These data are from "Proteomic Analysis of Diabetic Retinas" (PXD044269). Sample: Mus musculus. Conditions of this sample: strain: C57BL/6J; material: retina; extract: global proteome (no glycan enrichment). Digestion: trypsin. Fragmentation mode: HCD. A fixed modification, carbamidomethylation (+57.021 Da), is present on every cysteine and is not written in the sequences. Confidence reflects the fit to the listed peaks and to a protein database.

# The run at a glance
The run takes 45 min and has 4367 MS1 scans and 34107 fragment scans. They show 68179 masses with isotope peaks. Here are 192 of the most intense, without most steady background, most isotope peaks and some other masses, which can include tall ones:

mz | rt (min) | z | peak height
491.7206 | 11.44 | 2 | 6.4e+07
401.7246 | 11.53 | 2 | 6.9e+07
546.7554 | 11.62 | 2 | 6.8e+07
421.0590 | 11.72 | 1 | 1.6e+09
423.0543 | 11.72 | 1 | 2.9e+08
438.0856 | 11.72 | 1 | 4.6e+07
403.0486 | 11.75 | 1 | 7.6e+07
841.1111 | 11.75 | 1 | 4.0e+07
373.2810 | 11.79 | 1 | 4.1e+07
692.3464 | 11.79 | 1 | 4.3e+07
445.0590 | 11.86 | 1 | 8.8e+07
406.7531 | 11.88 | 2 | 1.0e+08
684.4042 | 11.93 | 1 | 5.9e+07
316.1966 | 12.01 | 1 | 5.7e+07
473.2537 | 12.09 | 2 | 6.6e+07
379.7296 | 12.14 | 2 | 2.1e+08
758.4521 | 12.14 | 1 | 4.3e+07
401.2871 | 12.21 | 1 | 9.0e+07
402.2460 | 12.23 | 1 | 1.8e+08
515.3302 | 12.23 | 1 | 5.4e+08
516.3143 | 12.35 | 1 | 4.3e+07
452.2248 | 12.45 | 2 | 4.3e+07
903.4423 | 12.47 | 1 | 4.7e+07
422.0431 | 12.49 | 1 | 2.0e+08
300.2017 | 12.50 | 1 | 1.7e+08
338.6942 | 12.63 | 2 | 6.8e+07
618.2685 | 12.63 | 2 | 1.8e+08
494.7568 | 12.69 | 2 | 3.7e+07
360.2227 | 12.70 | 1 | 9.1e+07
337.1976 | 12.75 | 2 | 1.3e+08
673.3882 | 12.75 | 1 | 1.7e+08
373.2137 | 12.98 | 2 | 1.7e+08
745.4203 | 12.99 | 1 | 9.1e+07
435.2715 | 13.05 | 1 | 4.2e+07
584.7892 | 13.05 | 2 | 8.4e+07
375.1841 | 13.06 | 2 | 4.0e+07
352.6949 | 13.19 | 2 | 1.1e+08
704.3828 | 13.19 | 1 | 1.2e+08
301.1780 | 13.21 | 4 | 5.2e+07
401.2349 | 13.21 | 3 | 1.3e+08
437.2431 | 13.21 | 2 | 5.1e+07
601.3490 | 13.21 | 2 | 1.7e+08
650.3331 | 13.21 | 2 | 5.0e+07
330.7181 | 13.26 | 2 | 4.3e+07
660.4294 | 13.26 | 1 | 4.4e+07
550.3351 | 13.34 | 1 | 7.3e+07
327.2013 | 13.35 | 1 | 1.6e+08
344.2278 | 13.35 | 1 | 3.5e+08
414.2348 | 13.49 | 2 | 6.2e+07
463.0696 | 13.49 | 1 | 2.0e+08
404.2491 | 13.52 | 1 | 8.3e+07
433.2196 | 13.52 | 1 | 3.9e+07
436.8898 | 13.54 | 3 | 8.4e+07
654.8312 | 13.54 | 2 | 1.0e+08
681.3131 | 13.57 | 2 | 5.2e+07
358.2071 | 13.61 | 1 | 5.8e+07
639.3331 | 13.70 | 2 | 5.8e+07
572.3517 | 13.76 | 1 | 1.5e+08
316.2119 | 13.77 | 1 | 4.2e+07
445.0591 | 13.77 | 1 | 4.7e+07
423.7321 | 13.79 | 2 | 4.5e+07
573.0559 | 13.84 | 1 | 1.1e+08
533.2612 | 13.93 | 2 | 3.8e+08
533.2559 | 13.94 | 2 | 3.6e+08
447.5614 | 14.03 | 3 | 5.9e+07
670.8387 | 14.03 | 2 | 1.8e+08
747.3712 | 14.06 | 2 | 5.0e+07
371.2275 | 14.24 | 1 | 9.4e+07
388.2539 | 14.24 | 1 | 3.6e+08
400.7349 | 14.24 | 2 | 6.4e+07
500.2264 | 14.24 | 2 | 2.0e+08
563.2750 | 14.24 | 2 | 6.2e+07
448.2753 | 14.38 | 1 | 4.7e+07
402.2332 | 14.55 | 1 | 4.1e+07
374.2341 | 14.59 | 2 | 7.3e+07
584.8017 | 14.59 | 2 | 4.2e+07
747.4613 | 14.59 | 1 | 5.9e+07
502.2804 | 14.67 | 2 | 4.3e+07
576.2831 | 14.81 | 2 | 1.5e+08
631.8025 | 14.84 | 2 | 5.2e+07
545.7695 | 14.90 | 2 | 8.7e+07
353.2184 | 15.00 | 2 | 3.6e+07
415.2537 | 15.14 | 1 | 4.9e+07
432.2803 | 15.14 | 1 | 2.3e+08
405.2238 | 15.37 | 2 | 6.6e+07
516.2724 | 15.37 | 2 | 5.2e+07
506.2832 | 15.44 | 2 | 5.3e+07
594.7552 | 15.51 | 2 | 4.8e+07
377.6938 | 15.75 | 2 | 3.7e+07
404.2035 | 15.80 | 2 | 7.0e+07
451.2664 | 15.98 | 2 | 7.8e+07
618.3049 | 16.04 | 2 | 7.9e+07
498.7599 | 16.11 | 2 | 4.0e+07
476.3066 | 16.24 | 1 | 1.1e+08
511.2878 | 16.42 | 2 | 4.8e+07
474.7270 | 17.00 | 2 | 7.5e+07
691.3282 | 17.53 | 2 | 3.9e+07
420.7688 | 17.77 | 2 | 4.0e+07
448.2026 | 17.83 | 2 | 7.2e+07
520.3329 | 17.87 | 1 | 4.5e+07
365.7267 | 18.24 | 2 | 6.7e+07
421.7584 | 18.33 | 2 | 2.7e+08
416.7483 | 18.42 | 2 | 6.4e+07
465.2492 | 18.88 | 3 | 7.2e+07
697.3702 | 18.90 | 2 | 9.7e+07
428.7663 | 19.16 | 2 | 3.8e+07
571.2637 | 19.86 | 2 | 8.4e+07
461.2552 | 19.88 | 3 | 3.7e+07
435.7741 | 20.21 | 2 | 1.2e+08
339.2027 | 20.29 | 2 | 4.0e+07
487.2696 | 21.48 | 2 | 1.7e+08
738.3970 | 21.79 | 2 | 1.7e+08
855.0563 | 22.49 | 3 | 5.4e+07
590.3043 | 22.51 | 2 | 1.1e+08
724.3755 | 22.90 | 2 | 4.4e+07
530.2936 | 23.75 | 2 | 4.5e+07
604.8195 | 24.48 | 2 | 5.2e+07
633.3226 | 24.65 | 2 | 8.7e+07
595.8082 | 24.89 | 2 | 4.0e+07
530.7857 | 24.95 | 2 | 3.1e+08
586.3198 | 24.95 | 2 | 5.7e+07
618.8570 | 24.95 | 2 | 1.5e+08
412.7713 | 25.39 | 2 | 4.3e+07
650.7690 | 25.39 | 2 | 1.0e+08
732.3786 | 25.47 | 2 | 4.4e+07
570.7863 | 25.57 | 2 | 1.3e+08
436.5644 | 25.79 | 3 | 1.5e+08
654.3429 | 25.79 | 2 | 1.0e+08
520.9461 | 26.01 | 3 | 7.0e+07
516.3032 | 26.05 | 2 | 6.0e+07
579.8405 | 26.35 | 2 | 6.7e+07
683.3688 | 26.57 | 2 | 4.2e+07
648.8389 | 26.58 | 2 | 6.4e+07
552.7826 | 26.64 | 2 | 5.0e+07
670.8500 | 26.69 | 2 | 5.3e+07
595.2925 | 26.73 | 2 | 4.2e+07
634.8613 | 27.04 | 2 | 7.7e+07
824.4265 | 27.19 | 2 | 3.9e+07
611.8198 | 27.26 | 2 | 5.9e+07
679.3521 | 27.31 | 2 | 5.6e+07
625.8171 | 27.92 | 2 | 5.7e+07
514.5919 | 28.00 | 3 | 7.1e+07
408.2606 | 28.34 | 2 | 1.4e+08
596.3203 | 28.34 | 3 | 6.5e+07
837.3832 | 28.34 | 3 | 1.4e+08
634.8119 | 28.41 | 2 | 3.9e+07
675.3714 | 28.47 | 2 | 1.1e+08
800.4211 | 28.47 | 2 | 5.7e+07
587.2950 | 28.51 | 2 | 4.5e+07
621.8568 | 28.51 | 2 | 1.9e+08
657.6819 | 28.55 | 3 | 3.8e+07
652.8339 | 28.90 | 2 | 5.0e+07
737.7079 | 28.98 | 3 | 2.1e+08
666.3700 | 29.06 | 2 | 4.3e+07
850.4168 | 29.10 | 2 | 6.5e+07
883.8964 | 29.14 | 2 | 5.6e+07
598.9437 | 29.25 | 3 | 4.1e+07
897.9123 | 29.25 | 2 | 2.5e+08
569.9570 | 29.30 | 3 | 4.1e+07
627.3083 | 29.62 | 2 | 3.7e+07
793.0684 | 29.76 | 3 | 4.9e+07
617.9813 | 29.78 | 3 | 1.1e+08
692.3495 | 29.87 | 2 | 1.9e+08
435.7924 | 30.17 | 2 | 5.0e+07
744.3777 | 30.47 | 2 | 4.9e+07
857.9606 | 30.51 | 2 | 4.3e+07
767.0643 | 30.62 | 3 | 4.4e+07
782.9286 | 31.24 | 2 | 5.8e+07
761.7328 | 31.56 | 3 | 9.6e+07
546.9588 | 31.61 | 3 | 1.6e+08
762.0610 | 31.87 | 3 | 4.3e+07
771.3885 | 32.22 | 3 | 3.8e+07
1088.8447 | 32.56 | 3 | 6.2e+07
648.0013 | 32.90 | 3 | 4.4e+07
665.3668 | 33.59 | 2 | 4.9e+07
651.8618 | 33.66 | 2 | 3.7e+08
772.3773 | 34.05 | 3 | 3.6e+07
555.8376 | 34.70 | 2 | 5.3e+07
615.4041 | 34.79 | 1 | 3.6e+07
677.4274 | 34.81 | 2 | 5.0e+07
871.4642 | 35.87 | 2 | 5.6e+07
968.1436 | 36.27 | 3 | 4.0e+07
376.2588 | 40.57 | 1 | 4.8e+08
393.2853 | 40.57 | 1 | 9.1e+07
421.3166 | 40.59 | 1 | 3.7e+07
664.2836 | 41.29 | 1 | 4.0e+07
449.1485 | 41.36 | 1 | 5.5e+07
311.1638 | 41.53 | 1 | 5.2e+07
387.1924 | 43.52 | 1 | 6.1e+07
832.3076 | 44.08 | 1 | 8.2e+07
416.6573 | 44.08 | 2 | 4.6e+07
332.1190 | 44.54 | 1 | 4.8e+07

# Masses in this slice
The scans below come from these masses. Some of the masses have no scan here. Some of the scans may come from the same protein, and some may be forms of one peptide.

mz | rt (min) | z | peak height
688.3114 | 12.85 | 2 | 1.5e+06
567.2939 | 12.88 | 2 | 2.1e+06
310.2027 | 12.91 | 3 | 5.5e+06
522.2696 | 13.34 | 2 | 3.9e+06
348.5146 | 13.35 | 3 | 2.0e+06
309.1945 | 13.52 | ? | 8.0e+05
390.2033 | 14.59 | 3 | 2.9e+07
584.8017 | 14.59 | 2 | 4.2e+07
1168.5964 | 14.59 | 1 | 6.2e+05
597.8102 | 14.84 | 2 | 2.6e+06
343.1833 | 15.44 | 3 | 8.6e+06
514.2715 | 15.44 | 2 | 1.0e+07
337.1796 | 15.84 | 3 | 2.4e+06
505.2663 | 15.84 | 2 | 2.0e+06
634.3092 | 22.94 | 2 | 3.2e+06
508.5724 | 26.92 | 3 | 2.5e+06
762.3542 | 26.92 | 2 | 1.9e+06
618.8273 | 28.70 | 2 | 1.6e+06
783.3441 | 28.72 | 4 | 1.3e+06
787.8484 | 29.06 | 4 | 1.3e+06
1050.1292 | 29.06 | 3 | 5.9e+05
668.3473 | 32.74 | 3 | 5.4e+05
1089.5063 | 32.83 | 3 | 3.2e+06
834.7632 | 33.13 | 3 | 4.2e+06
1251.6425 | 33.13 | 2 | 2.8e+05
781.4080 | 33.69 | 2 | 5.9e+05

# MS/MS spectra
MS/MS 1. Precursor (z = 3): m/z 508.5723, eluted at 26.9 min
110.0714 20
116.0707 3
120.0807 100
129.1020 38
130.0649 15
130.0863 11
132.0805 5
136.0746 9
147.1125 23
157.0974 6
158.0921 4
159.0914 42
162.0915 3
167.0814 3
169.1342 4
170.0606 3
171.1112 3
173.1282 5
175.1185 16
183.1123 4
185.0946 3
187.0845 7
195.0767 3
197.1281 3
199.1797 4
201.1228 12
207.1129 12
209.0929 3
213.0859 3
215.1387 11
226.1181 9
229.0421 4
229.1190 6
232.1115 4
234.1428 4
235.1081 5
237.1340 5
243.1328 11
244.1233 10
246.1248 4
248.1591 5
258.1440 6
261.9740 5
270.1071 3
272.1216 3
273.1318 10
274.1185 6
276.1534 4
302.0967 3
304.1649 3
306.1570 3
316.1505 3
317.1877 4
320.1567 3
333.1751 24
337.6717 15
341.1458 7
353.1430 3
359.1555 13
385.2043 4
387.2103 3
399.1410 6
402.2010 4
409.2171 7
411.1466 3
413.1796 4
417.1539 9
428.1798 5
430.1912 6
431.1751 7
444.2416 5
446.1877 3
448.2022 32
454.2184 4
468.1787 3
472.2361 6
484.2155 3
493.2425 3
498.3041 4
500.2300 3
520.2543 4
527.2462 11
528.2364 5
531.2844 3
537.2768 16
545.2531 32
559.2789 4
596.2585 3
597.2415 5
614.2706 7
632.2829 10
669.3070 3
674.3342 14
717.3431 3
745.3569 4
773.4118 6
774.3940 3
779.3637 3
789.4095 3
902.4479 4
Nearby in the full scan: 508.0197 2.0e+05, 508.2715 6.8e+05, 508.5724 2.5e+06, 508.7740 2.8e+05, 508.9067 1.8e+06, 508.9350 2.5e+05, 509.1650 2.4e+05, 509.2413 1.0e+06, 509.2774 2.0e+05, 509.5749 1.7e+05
Interpretation: DKDISWFSPN[+0.9840]GEK
Assignment confidence: very high, 99%
Source protein: Neural cell adhesion molecule 1 (Ncam1, P13595)
Ion assignments:
mz,ion
120.0807,Imm-F
159.0914,Imm-W
129.1020,y1-H2O
448.2022,y4
545.2531,y5
333.1751,y3
147.1125,y1
359.1555,b3
201.1228,internal IS
207.1129,internal FS-CO
130.0863,y1-NH3
527.2462,y5-H2O
632.2829,y6
273.1318,y5++
226.1181,b2-H2O
431.1751,y4-NH3
341.1458,b3-H2O
614.2706,y6-H2O
430.1912,y4-H2O
229.1190,internal DI
258.1440,y2-H2O
274.1185,internal SW
472.2361,b4
235.1081,internal FS
528.2364,y5-NH3
173.1282,internal IS-CO
444.2416,a4
246.1248,internal SW-CO
559.2789,b5
745.3569,b6
183.1123,internal IS-H2O
276.1534,y2
596.2585,b10++
213.0859,internal PN[+0.9840]
302.0967,internal N[+0.9840]GE
316.1505,y3-NH3
779.3637,y7
270.1071,internal PN[+0.9840]G

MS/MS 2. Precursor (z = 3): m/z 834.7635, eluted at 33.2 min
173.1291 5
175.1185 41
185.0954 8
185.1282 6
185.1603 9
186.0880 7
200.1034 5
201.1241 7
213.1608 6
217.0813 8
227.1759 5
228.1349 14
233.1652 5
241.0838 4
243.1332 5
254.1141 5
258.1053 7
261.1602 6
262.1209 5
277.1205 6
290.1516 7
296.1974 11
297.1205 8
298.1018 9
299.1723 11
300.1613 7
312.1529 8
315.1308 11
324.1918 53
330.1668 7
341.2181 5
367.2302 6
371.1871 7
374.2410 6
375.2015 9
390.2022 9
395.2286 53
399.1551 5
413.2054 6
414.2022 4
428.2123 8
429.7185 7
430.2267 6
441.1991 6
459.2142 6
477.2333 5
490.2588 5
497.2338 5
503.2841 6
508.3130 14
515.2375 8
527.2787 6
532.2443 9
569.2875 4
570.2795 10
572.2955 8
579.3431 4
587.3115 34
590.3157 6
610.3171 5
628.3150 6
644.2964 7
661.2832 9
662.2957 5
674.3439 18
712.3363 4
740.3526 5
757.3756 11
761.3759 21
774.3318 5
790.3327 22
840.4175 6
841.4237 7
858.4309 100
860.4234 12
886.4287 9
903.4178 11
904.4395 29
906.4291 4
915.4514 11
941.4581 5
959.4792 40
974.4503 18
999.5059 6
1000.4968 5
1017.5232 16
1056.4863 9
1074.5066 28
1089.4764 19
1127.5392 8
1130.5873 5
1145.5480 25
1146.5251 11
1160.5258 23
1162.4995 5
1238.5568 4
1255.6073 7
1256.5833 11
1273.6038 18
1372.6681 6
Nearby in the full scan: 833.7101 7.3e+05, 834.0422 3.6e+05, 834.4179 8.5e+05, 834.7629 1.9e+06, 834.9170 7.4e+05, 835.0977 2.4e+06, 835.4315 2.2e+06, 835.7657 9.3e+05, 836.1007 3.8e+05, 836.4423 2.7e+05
Interpretation: IGQESLEFILVQADTPSSPSIDR
Assignment confidence: very high, 99%
Source protein: Neural cell adhesion molecule 1 (Ncam1, P13595)
Ion assignments:
mz,ion
858.4309,y8
175.1185,y1
959.4792,y9
587.3115,y5
904.4395,b8
1074.5066,y10
1145.5480,y11
761.3759,y7
674.3439,y6
1273.6038,y12
1017.5232,b9
228.1349,internal VQ
299.1723,b3
1256.5833,y12-NH3
315.1308,internal GQE
757.3756,b7
570.2795,y5-NH3
390.2022,internal LEF
886.4287,b8-H2O
1056.4863,y10-H2O
515.2375,b5
1127.5392,y11-H2O
312.1529,internal ESL-H2O
297.1205,internal GQE-H2O
428.2123,b4
217.0813,internal ES
1255.6073,y12-H2O
330.1668,internal ESL
186.0880,internal GQ
201.1241,internal SL
429.7185,y8++
999.5059,b9-H2O
1372.6681,y13
413.2054,internal PSID
261.1602,internal FI
213.1608,internal LV
840.4175,y8-H2O
503.2841,internal LEFI
374.2410,internal FIL
173.1291,internal SL-CO
477.2333,internal SLEF
1000.4968,b9-NH3
740.3526,b7-NH3
490.2588,y4
341.2181,internal LVQ
610.3171,b6-H2O
233.1652,internal FI-CO
941.4581,y9-H2O
243.1332,internal LE
497.2338,b5-H2O
200.1034,internal QA
227.1759,internal IL
569.2875,internal PSSPSI

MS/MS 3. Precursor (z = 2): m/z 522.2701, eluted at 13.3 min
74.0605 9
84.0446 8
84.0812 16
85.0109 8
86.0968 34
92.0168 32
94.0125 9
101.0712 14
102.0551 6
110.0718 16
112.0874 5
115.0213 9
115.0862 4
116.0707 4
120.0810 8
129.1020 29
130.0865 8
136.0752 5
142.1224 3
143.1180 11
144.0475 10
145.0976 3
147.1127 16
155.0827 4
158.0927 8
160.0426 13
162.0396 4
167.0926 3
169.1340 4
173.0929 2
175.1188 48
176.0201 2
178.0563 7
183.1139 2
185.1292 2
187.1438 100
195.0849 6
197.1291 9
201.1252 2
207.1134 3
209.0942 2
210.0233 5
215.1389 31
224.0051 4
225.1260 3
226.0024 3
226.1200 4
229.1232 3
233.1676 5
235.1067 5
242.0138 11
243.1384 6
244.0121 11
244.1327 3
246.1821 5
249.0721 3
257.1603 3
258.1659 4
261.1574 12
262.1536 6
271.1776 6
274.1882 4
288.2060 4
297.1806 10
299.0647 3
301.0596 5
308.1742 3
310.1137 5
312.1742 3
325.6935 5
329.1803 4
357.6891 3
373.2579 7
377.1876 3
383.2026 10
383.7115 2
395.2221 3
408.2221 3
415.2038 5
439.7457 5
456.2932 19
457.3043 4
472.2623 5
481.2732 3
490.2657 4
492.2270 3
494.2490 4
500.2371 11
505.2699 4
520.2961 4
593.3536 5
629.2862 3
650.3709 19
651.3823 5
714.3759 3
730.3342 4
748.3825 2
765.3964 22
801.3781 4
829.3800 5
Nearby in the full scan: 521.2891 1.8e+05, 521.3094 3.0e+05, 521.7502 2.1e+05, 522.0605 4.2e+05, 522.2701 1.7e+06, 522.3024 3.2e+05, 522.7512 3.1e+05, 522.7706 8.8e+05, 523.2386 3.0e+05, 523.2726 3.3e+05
Interpretation: TLDGHM[+15.9949]VVR
Assignment confidence: very high, 99%
Source protein: Neural cell adhesion molecule 1 (Ncam1, P13595)
Ion assignments:
mz,ion
187.1438,a2
175.1188,y1
86.0968,Imm-L/I
215.1389,b2
456.2932,y4-CH4SO
650.3709,y6-CH4SO
110.0718,Imm-H
383.2026,y7-CH4SO++
297.1806,y5-CH4SO++
74.0605,a1
197.1291,b2-H2O
158.0927,y1-NH3
373.2579,y3
325.6935,y6-CH4SO++
415.2038,y7++
310.1137,internal DGH
593.3536,y5-CH4SO
112.0874,Imm-R-NH3
329.1803,y5++
274.1882,y2
520.2961,y4
357.6891,y6++
257.1603,y2-NH3
714.3759,y6

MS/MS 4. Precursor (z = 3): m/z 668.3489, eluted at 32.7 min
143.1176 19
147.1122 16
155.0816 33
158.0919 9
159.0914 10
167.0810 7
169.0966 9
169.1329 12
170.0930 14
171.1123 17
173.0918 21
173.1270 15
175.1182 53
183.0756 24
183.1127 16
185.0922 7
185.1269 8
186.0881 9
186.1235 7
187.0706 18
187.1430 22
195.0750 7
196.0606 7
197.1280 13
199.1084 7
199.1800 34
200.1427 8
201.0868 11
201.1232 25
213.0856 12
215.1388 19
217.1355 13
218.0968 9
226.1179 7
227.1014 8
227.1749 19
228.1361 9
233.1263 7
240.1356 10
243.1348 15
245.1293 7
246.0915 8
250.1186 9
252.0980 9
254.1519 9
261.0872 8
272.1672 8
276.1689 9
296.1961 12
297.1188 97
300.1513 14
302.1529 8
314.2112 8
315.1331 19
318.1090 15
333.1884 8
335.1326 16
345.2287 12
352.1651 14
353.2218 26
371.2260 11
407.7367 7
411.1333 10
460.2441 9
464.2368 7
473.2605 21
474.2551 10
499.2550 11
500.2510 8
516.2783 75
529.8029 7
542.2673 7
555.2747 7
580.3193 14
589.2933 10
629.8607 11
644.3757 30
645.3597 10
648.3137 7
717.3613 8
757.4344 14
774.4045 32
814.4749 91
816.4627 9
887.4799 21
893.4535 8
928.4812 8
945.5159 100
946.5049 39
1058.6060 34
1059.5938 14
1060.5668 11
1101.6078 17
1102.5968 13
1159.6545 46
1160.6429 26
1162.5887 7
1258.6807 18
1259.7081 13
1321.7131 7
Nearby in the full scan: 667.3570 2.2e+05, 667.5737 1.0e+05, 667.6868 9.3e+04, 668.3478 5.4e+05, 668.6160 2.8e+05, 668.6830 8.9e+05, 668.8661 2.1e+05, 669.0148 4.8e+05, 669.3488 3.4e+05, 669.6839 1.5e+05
Interpretation: EANMEGIVTIMGLKPE[+14.0157]TR
Assignment confidence: high, 85%
Source protein: Neural cell adhesion molecule 1 (Ncam1, P13595)
Ion assignments:
mz,ion
945.5159,y8
297.1188,b3-H2O
814.4749,y7
516.2783,y4
175.1182,y1
1159.6545,y10
1058.6060,y9
644.3757,y5
201.1232,internal VT
183.0756,b2-H2O
187.1430,internal TI-CO
173.0918,a2
473.2605,y8++
315.1331,b3
143.1176,internal GI-CO
215.1388,internal TI
187.0706,internal EG
171.1123,internal GI
183.1127,internal VT-H2O
318.1090,internal MEG
173.1270,internal VT-CO
580.3193,y10++
197.1280,internal TI-H2O
217.1355,internal IM-CO
371.2260,internal GIVT
629.8607,y11++
201.0868,b2
499.2550,y4-NH3
158.0919,y1-NH3
186.0881,internal AN
218.0968,internal NM-CO
276.1689,y2
893.4535,y16-NH3++
246.0915,internal NM
261.0872,internal ME
928.4812,y8-NH3
302.1529,internal IMG
245.1293,internal IM
407.7367,y7++
529.8029,y9++

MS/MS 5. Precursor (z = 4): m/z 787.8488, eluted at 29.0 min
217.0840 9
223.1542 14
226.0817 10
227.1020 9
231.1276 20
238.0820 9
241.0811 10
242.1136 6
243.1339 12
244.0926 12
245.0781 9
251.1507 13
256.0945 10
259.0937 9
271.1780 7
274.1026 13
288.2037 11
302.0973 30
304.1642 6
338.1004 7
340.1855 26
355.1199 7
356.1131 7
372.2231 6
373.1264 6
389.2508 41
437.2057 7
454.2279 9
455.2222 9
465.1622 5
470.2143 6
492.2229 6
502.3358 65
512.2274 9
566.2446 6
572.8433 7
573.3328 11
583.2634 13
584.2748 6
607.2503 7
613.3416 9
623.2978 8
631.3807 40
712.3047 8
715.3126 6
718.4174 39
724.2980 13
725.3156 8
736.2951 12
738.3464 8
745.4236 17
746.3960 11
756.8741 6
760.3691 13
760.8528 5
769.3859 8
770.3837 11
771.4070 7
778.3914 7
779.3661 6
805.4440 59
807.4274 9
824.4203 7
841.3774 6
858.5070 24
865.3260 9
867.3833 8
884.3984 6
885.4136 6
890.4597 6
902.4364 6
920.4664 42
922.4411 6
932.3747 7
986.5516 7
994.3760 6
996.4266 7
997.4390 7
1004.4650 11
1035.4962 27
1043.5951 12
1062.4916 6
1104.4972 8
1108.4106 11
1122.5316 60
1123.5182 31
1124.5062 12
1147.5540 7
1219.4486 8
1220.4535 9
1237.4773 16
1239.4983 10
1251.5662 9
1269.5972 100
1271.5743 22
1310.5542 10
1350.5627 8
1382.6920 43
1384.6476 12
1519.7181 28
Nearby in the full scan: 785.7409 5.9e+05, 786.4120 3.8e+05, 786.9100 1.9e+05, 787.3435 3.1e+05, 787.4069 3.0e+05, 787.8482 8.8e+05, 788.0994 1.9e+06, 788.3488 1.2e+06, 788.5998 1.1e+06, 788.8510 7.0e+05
Interpretation: DGEPIENEEEDDEKHIFSDDSSELTIR
Assignment confidence: very high, 99%
Source protein: Neural cell adhesion molecule 1 (Ncam1, P13595)
Ion assignments:
mz,ion
1269.5972,y11
502.3358,y4
1122.5316,y10
805.4440,y7
1382.6920,y12
920.4664,y8
389.2508,y3
631.3807,y5
718.4174,y6
302.0973,b3
1519.7181,y13
1035.4962,y9
340.1855,internal EPI
223.1542,internal HI-CO
274.1026,a3
760.3691,y13++
251.1507,internal HI
244.0926,internal EN
243.1339,internal IE
1124.5062,y19-NH3++
288.2037,y2
226.0817,internal EN-H2O
241.0811,internal EE-H2O
1310.5542,y22-NH3++
454.2279,internal PIEN
259.0937,internal EE
227.1020,internal EP
1251.5662,y11-H2O
217.0840,internal SE
512.2274,b5
245.0781,internal ED
1104.4972,y10-H2O
824.4203,y14++
271.1780,y2-NH3
372.2231,y3-NH3
465.1622,internal FSDD

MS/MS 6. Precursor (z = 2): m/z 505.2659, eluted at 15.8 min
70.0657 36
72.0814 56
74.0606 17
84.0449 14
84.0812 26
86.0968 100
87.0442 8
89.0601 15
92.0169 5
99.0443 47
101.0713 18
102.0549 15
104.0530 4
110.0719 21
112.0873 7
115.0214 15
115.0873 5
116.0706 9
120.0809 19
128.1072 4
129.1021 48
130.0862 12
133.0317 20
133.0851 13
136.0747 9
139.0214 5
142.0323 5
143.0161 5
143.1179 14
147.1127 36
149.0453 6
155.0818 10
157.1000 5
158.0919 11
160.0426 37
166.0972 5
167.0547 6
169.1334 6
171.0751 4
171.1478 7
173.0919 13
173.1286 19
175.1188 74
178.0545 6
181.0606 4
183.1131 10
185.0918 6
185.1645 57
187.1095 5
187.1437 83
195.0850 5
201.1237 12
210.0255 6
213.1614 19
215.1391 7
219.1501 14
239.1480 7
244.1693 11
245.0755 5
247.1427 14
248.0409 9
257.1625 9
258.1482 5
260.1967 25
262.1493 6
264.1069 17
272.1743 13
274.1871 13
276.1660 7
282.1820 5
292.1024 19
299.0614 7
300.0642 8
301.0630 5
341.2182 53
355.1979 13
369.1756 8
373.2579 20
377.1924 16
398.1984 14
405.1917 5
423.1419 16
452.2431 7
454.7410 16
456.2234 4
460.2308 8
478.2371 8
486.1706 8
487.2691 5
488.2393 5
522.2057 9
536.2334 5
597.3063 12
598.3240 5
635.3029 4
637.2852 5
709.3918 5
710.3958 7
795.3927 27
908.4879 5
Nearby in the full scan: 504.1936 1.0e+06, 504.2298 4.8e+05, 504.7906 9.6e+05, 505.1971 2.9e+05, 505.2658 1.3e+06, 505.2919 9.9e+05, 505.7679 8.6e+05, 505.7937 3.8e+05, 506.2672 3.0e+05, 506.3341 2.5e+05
Compared with scan 3, the neutral mass is about 34.01 Da lighter. Shared peaks include scan 3's b2, y1, y2 and y3. Moved by the same mass, divided by the ion's charge: that scan's y7++ to 398.1984.
Interpretation: TLD[-18.0106]GHMVVR
Assignment confidence: high, 85%
Source protein: Neural cell adhesion molecule 1 (Ncam1, P13595)
Ion assignments:
mz,ion
86.0968,Imm-L/I
187.1437,a2
175.1188,y1
72.0814,Imm-V
795.3927,y7
110.0719,Imm-H
373.2579,y3
292.1024,internal D[-18.0106]GH
74.0606,a1
423.1419,internal D[-18.0106]GHM
454.7410,y8++
398.1984,y7++
274.1871,y2
158.0919,y1-NH3
257.1625,y2-NH3
369.1756,b4
215.1391,b2
112.0873,Imm-R-NH3
487.2691,y4-NH3
637.2852,b6
908.4879,y8
104.0530,Imm-M

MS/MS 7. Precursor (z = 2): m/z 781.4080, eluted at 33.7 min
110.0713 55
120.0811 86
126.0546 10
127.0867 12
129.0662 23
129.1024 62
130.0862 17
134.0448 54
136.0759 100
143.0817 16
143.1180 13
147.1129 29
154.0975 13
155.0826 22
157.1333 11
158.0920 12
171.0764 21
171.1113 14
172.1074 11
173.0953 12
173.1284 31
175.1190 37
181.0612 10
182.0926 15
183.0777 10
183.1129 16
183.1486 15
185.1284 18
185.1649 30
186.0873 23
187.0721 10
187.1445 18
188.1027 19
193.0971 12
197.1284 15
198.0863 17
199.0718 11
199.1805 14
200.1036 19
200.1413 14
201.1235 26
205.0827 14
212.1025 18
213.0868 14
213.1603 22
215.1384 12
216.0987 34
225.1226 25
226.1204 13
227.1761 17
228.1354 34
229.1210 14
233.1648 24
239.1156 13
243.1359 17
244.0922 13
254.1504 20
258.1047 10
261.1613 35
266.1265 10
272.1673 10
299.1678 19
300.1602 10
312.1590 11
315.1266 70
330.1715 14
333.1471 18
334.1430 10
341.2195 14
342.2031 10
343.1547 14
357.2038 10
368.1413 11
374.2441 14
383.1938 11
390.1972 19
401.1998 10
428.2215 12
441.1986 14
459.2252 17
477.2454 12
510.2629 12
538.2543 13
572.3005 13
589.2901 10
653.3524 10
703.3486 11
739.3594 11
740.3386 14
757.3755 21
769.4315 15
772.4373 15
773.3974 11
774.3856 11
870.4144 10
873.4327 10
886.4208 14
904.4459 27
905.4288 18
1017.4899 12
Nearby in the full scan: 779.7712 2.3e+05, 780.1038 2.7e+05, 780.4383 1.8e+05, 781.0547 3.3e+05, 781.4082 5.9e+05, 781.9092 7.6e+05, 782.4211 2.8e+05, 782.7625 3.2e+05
Compared with scan 2, the neutral mass is about 940.47 Da lighter. The peaks in common include that scan's b3, b4, b7 and b8. Moved by the same mass: scan 2's y10 to 134.0448 (y1 here), y11 to 205.0827 (y2 here).
Interpretation: IGQESLEFILVQAD
Assignment confidence: very high, 99%
Source protein: Neural cell adhesion molecule 1 (Ncam1, P13595)
Ion assignments:
mz,ion
120.0811,Imm-F
315.1266,y3-H2O
134.0448,y1
904.4459,b8
757.3755,b7
299.1678,b3
333.1471,y3
740.3386,b7-NH3
341.2195,internal LVQ
374.2441,internal FIL
205.0827,y2
171.1113,b2
886.4208,b8-H2O
143.1180,a2
428.2215,b4
739.3594,b7-H2O
187.0721,y2-H2O

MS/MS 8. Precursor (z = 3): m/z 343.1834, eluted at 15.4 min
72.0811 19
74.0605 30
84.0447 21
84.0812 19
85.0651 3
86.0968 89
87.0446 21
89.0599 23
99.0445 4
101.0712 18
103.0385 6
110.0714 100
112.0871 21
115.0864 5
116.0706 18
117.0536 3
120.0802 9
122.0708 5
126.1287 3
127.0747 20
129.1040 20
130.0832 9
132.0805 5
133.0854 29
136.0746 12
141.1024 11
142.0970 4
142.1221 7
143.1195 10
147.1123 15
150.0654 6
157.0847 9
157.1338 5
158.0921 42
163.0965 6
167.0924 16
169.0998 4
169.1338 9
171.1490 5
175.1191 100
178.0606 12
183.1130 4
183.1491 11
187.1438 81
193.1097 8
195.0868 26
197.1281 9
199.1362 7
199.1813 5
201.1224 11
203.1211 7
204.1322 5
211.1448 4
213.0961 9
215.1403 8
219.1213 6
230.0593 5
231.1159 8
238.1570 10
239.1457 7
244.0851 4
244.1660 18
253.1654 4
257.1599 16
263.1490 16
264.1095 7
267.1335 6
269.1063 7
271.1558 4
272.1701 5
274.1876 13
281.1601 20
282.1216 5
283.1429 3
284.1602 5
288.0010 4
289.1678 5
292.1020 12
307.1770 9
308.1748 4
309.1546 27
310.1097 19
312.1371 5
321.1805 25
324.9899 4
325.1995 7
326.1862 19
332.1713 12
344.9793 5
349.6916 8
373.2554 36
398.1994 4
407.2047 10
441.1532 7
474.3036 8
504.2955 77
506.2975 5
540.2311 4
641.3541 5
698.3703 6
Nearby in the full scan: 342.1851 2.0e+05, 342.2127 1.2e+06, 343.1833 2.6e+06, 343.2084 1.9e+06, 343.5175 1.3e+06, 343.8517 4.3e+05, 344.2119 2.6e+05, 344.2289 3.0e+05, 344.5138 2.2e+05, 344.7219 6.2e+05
Against scan 3, this peptide measures about 16.00 Da lighter. Recurring here: scan 3's b2, y1, y2 and y3. Shifted by that mass, divided by the ion's charge: scan 3's y4 to 504.2955, y5++ to 321.1805, y6 to 698.3703, y6++ to 349.6916, y7++ to 407.2047.
Interpretation: TLDGHMVVR
Assignment confidence: very high, 99%
Source protein: Neural cell adhesion molecule 1 (Ncam1, P13595)
Ion assignments:
mz,ion
110.0714,Imm-H
175.1191,y1
86.0968,Imm-L/I
187.1438,a2
504.2955,y4
158.0921,y1-NH3
373.2554,y3
74.0605,a1
195.0868,internal GH
321.1805,y5++
112.0871,Imm-R-NH3
72.0811,Imm-V
257.1599,y2-NH3
167.0924,internal GH-CO
274.1876,y2
407.2047,y7++
197.1281,b2-H2O
231.1159,internal MV
349.6916,y6++
215.1403,b2
441.1532,internal DGHM
203.1211,internal MV-CO
269.1063,internal HM
698.3703,y6
641.3541,y5
398.1994,y7-H2O++

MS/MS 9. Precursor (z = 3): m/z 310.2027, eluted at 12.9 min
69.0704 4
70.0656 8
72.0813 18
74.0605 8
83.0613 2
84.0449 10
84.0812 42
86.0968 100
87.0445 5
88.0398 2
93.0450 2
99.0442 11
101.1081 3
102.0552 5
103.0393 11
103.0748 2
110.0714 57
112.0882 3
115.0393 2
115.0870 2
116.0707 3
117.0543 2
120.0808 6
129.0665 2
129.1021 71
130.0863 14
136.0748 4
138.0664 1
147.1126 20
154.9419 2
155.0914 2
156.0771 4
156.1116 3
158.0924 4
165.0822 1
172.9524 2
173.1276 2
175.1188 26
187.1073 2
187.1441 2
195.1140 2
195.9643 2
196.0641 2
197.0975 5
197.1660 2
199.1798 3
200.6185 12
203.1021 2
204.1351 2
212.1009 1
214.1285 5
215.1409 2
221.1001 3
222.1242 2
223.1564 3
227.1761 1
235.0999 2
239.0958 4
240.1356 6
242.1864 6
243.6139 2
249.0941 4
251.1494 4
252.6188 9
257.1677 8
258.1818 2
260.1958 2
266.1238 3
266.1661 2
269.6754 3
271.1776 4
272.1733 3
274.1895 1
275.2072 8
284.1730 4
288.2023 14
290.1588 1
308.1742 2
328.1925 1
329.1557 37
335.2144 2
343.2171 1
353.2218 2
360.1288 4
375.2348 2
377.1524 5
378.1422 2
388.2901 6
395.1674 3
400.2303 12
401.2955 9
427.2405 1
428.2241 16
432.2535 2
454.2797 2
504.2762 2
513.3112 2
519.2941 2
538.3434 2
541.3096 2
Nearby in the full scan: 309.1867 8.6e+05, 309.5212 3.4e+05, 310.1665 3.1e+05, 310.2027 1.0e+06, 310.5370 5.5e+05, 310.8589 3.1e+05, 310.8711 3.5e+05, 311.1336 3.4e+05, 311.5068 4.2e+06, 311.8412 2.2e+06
Interpretation: GRDVILKK
Assignment confidence: very high, 99%
Source protein: Neural cell adhesion molecule 1 (Ncam1, P13595)
Ion assignments:
mz,ion
86.0968,Imm-L/I
129.1021,y1-H2O
84.0812,Imm-K-NH3
329.1557,b3
147.1126,y1
72.0813,Imm-V
428.2241,b4
130.0863,y1-NH3
400.2303,a4
74.0605,y1++
275.2072,y2
388.2901,y3
214.1285,b2
156.0771,b3-H2O++
101.1081,Imm-K
112.0882,Imm-R-NH3
513.3112,a5
541.3096,b5
88.0398,Imm-D
258.1818,y2-NH3
165.0822,b3++

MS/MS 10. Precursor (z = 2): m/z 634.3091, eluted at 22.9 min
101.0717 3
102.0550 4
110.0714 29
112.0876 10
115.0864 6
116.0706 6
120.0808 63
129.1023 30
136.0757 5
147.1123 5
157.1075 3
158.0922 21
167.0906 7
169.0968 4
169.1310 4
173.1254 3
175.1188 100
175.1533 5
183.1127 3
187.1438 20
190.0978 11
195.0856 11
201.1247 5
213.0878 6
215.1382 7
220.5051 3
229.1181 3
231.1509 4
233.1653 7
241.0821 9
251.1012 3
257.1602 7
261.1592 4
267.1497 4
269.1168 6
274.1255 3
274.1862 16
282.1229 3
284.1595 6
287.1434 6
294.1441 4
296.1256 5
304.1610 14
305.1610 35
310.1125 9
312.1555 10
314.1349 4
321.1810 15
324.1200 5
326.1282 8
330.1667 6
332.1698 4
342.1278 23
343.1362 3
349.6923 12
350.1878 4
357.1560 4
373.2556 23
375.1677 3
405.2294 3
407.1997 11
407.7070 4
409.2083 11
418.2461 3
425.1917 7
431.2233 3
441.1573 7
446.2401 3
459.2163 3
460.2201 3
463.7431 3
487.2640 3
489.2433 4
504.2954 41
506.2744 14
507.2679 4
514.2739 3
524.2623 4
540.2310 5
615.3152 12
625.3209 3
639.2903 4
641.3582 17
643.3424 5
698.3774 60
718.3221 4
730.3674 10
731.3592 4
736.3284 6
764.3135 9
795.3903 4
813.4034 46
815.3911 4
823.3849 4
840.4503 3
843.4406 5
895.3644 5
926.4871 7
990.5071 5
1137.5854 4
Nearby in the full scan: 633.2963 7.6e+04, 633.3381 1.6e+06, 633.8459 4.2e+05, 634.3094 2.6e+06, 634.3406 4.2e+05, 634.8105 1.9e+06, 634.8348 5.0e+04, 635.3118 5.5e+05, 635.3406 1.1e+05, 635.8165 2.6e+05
Relative to scan 8, this peptide measures about 240.08 Da heavier. Recurring here: scan 8's y2, y3, y4, y5, y5++, y6, y6++ and y7++.
Interpretation: [-17.0265]-QETLDGHMVVR
Assignment confidence: very high, 99%
Source protein: a variant or close relative of Neural cell adhesion molecule 1 (Ncam1, P13595)
Ion assignments:
mz,ion
175.1188,y1
698.3774,y6
813.4034,y7
504.2954,y4
110.0714,Imm-H
373.2556,y3
342.1278,b3
158.0922,y1-NH3
187.1438,internal TL-CO
641.3582,y5
274.1862,y2
321.1810,y5++
349.6923,y6++
407.1997,y7++
195.0856,internal GH
112.0876,Imm-R-NH3
312.1555,internal TLD-H2O
764.3135,b7
241.0821,b2
310.1125,internal DGH
326.1282,internal GHM
215.1382,internal TL
441.1573,internal DGHM
926.4871,y8
257.1602,y2-NH3
213.0878,a2
736.3284,a7
330.1667,internal TLD
324.1200,b3-H2O
201.1247,internal LD-CO
895.3644,b8
314.1349,a3
102.0550,Imm-E
795.3903,y7-H2O
514.2739,y9++
229.1181,internal LD
101.0717,Imm-Q
487.2640,y4-NH3
157.1075,y1-H2O
463.7431,y8++

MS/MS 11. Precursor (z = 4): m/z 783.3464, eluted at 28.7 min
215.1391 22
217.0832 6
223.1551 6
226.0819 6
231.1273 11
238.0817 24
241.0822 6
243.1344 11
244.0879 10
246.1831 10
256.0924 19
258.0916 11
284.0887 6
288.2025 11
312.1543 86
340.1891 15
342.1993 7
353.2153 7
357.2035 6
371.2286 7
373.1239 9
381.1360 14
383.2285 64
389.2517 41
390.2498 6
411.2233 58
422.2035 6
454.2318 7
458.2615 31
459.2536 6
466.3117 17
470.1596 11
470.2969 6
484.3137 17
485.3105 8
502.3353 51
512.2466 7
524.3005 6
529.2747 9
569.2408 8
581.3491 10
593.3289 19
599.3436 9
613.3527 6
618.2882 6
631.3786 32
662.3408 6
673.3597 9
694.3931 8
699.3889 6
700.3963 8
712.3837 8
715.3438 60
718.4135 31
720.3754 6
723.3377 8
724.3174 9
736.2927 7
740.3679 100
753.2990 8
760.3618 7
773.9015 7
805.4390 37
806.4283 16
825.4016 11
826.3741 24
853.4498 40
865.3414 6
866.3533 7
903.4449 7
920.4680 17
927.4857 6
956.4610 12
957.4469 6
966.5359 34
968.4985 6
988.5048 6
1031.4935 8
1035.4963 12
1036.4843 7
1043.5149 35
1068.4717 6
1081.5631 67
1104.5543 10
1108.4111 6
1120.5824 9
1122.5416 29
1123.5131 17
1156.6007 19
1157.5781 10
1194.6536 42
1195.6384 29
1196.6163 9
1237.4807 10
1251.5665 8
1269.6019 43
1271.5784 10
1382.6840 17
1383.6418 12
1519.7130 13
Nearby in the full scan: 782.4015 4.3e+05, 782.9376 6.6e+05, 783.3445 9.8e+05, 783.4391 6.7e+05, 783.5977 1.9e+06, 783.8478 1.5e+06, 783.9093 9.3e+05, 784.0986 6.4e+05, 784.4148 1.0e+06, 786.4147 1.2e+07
Interpretation: D[-18.0106]GEPIENEEEDDEKHIFSDDSSELTIR
Assignment confidence: very low, 30%
Could also be: DGE[-18.0106]PIENEEEDDEKHIFSDDSSELTIR, very low, 15%; DGEPIENEEED[-18.0106]DEKHIFSDDSSELTIR, very low, 5%; DGEPIENEEEDD[-18.0106]EKHIFSDDSSELTIR, very low, 5%
Same sequence; the site is what is uncertain.
Source protein: Neural cell adhesion molecule 1 (Ncam1, P13595), if the peptide is right
Ion assignments, assuming the first:
mz,ion
502.3353,y4
1269.6019,y11
389.2517,y3
805.4390,y7
631.3786,y5
718.4135,y6
1122.5416,y10
256.0924,a3
1382.6840,y12
920.4680,y8
340.1891,internal EPI
381.1360,b4
1519.7130,y13
1035.4963,y9
288.2025,y2
700.3963,y6-H2O
485.3105,y4-NH3
1251.5665,y11-H2O
866.3533,b8
454.2318,internal PIEN
760.3618,y13++
903.4449,y8-NH3
284.0887,b3
1068.4717,y18++

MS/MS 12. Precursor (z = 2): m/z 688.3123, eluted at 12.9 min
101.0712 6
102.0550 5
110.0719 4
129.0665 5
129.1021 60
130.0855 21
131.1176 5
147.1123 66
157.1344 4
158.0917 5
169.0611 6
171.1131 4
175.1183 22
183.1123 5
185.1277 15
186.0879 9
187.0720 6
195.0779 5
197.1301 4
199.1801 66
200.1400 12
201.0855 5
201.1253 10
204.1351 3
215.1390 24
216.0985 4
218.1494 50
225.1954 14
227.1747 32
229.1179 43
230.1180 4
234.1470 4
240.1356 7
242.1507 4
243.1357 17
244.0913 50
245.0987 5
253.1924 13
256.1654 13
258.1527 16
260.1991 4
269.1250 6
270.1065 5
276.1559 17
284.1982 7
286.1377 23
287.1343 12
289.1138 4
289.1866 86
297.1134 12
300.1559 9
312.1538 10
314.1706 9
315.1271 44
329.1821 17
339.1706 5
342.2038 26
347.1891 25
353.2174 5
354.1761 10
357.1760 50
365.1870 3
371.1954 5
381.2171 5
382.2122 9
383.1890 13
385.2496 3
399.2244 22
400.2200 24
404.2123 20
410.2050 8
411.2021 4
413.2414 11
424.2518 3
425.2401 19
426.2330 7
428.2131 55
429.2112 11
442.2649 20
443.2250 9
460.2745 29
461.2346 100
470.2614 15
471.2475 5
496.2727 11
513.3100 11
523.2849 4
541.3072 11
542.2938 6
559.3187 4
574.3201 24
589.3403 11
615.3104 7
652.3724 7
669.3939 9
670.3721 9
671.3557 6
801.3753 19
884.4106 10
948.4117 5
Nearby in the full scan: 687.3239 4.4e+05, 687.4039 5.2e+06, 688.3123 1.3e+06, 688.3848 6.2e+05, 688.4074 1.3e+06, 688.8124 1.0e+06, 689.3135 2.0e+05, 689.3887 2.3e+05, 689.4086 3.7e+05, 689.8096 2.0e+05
Interpretation: LEGQM[+15.9949]GEDGNS[-18.0106]IK
Assignment confidence: very low, 20%
Could also be: LEGQM[+15.9949]GED[-18.0106]GNSIK, very low, 15%
Same sequence; the site is what is uncertain.
Source protein: Neural cell adhesion molecule 1 (Ncam1, P13595), if the peptide is right
Ion assignments, assuming the first:
mz,ion
147.1123,y1
129.1021,y1-H2O
428.2131,b4
400.2200,a4
215.1390,a2
130.0855,y1-NH3
801.3753,y8
243.1357,b2
884.4106,y9-CH4SO
300.1559,b3
410.2050,b4-H2O
615.3104,y6
426.2330,y4-NH3
101.0712,Imm-Q
948.4117,y9
102.0550,Imm-E
260.1991,y2

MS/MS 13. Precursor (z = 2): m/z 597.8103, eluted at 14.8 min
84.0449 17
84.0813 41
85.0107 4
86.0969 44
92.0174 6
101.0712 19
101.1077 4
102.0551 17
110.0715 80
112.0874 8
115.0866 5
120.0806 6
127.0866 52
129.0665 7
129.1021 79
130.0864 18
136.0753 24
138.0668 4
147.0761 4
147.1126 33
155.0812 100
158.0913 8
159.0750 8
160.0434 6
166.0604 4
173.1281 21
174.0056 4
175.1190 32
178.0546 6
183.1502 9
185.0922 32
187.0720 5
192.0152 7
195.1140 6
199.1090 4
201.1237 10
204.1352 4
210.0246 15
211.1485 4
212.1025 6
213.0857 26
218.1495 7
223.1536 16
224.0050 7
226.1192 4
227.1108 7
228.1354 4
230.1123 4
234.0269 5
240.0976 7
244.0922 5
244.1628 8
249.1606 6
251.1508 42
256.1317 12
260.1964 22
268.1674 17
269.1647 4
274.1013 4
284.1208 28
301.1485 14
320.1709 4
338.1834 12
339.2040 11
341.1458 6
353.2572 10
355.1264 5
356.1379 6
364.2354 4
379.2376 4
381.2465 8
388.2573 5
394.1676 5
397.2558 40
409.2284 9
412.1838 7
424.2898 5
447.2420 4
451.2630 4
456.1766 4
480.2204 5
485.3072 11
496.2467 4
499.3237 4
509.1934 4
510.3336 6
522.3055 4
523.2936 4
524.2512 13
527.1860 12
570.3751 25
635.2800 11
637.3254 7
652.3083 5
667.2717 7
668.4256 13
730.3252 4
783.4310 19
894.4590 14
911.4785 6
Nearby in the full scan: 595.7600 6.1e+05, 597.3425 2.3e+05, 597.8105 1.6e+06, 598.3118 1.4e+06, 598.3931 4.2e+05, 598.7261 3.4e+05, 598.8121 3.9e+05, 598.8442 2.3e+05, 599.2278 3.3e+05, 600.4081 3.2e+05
Interpretation: [+26.0157]-AGEQDASIHLK
Assignment confidence: moderate, 80%
Source protein: Neural cell adhesion molecule 1 (Ncam1, P13595), if the peptide is right
Ion assignments:
mz,ion
155.0812,b2
110.0715,Imm-H
129.1021,y1-H2O
127.0866,a2
86.0969,Imm-L/I
84.0813,Imm-K-NH3
397.2558,y3
147.1126,y1
284.1208,b3
260.1964,y2
101.0712,Imm-Q
783.4310,y7
130.0864,y1-NH3
84.0449,Imm-E-H2O
102.0551,Imm-E
894.4590,y8-NH3
338.1834,internal SIH
256.1317,a3
667.2717,b7-H2O
412.1838,b4
510.3336,y4
911.4785,y8
394.1676,b4-H2O
447.2420,y8-H2O++
101.1077,Imm-K
509.1934,b5-H2O
364.2354,internal IHL
320.1709,internal SIH-H2O
274.1013,internal DAS
451.2630,internal SIHL

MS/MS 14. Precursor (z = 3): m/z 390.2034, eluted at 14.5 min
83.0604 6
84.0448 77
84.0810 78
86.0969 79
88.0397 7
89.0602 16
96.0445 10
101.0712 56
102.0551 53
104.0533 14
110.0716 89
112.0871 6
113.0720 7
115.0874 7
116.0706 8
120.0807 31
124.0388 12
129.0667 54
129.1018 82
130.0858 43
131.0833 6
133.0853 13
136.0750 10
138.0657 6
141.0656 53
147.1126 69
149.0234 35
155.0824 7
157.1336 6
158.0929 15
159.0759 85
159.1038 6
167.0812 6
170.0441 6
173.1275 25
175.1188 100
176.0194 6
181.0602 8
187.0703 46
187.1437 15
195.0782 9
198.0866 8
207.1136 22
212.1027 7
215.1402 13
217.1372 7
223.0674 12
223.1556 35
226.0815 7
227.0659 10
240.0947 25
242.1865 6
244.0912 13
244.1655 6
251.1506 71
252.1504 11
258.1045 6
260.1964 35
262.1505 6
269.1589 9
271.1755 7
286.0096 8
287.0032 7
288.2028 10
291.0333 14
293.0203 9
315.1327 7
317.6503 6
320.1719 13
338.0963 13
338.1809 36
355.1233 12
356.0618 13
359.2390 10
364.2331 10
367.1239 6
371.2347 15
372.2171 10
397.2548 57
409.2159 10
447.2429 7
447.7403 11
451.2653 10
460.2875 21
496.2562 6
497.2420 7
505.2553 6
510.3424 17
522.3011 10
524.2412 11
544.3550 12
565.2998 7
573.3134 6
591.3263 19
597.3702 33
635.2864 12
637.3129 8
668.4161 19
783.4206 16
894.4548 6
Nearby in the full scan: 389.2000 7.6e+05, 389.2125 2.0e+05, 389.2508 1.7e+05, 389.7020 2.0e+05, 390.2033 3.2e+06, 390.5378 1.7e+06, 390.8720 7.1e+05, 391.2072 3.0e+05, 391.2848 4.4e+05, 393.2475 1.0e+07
Interpretation: AGEQDASIHLK
Assignment confidence: very high, 99%
Source protein: Neural cell adhesion molecule 1 (Ncam1, P13595)
Ion assignments:
mz,ion
110.0716,Imm-H
129.1018,y1-H2O
86.0969,Imm-L/I
84.0810,Imm-K-NH3
84.0448,Imm-E-H2O
147.1126,y1
397.2548,y3
101.0712,a2
129.0667,b2
102.0551,Imm-E
130.0858,y1-NH3
338.1809,internal SIH
260.1964,y2
597.3702,y5
240.0947,b3-H2O
668.4161,y6
510.3424,y4
783.4206,y7
320.1719,internal SIH-H2O
447.7403,y8-NH3++
364.2331,internal IHL
409.2159,internal ASIH
451.2653,internal SIHL
447.2429,y8-H2O++
88.0397,Imm-D
258.1045,b3
242.1865,y2-H2O
894.4548,y8-NH3

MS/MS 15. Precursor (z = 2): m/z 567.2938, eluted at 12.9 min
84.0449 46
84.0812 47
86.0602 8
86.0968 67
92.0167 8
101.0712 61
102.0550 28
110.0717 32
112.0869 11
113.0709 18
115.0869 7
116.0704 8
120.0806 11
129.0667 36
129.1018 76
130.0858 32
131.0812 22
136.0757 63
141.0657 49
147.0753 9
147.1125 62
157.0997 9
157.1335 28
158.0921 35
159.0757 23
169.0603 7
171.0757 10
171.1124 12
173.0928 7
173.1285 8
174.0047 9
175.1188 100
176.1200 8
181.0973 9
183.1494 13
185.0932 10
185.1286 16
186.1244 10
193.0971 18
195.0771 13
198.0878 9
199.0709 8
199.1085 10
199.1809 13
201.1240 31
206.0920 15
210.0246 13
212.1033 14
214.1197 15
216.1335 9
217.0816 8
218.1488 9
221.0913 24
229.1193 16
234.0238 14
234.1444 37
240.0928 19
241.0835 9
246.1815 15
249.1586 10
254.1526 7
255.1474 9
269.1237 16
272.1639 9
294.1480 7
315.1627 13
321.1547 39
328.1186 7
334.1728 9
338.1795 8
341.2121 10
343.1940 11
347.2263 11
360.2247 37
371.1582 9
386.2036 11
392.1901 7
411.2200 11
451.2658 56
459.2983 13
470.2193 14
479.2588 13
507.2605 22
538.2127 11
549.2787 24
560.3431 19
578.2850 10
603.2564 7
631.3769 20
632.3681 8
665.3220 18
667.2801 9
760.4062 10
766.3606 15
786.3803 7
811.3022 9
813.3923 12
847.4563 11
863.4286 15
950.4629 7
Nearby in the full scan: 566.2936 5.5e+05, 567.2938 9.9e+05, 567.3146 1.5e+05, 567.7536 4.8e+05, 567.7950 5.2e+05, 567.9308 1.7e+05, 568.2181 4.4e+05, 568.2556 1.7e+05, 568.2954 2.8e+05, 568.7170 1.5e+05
Interpretation: GTQSEATVNVK
Assignment confidence: very high, 99%
Source protein: Neural cell adhesion molecule 1 (Ncam1, P13595)
Ion assignments:
mz,ion
129.1018,y1-H2O
147.1125,y1
101.0712,Imm-Q
141.0657,b2-H2O
84.0812,Imm-K-NH3
84.0449,Imm-E-H2O
360.2247,y3
130.0858,y1-NH3
102.0550,Imm-E
159.0757,b2
131.0812,a2
631.3769,y6
560.3431,y5
269.1237,b3-H2O
246.1815,y2
459.2983,y4
479.2588,y9-H2O++
847.4563,y8
343.1940,y3-NH3
760.4062,y7
272.1639,y5-NH3++

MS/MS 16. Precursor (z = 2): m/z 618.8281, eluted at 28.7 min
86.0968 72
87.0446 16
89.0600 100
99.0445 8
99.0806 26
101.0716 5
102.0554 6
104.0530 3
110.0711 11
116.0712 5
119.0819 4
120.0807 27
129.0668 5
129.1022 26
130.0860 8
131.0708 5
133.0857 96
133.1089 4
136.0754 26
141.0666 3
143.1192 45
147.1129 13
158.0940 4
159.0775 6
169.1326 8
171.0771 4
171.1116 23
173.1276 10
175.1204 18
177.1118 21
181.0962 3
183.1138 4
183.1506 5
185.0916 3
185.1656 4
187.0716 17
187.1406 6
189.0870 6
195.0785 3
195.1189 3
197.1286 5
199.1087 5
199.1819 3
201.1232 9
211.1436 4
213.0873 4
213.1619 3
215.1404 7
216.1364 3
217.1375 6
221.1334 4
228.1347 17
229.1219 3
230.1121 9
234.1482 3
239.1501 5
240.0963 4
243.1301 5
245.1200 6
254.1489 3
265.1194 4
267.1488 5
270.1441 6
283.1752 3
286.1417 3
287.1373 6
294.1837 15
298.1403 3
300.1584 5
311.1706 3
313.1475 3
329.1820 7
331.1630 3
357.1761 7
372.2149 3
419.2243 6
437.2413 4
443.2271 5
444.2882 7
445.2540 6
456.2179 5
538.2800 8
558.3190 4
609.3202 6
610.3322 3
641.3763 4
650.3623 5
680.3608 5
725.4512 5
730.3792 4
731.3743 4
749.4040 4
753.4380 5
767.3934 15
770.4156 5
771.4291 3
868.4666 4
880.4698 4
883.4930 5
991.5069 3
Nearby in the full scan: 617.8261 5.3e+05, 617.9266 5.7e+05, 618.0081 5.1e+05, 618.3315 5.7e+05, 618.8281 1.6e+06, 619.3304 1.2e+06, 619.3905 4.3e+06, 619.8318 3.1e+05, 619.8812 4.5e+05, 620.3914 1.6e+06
Interpretation: GLGEISAATE[+14.0157]FK
Assignment confidence: high, 90%
Source protein: Neural cell adhesion molecule 1 (Ncam1, P13595)
Ion assignments:
mz,ion
86.0968,Imm-L/I
143.1192,a2
120.0807,Imm-F
129.1022,y1-H2O
171.1116,b2
228.1347,b3
294.1837,y2
767.3934,y7
147.1129,y1
230.1121,internal SAA
130.0860,y1-NH3
538.2800,y4
357.1761,b4
329.1820,a4
102.0554,Imm-E
419.2243,y3-H2O
609.3202,y5
680.3608,y6
880.4698,y8
437.2413,y3
331.1630,internal SAAT
991.5069,y9-H2O

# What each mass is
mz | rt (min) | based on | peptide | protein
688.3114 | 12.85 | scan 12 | LEGQM[+15.9949]GEDGNS[-18.0106]IK (only a guess) | Ncam1, if the peptide is right
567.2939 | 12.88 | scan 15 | GTQSEATVNVK | Ncam1
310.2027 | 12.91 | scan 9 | GRDVILKK | Ncam1
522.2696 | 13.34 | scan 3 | TLDGHM[+15.9949]VVR | Ncam1
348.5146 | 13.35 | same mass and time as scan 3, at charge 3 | TLDGHM[+15.9949]VVR | Ncam1
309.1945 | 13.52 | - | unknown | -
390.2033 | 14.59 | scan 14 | AGEQDASIHLK | Ncam1
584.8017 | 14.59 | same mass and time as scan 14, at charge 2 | AGEQDASIHLK | Ncam1
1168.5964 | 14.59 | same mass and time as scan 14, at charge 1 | AGEQDASIHLK | Ncam1
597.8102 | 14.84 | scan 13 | [+26.0157]-AGEQDASIHLK (uncertain) | Ncam1, if the peptide is right
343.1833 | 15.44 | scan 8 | TLDGHMVVR | Ncam1
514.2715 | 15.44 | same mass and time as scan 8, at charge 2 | TLDGHMVVR | Ncam1
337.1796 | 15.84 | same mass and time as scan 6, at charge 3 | TLD[-18.0106]GHMVVR | Ncam1
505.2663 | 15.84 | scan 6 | TLD[-18.0106]GHMVVR | Ncam1
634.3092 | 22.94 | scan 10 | [-17.0265]-QETLDGHMVVR | a variant or close relative of Ncam1
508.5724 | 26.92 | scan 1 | DKDISWFSPN[+0.9840]GEK | Ncam1
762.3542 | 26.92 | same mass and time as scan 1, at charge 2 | DKDISWFSPN[+0.9840]GEK | Ncam1
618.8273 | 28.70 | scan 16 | GLGEISAATE[+14.0157]FK | Ncam1
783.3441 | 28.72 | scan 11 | D[-18.0106]GEPIENEEEDDEKHIFSDDSSELTIR (only a guess) | Ncam1, if the peptide is right
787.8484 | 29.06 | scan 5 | DGEPIENEEEDDEKHIFSDDSSELTIR | Ncam1
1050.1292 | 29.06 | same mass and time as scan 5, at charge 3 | DGEPIENEEEDDEKHIFSDDSSELTIR | Ncam1
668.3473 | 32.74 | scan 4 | EANMEGIVTIMGLKPE[+14.0157]TR | Ncam1
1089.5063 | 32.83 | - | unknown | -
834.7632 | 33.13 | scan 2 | IGQESLEFILVQADTPSSPSIDR | Ncam1
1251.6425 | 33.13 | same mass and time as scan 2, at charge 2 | IGQESLEFILVQADTPSSPSIDR | Ncam1
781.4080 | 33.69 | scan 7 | IGQESLEFILVQAD | Ncam1

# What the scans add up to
- Scans 1, 2, 3, 4, 5, 6, 7, 8, 9, 10, 14, 15 and 16: 11 peptides of Neural cell adhesion molecule 1 (Ncam1, P13595) or of its close relatives. Scans 11, 12 and 13 may belong here too.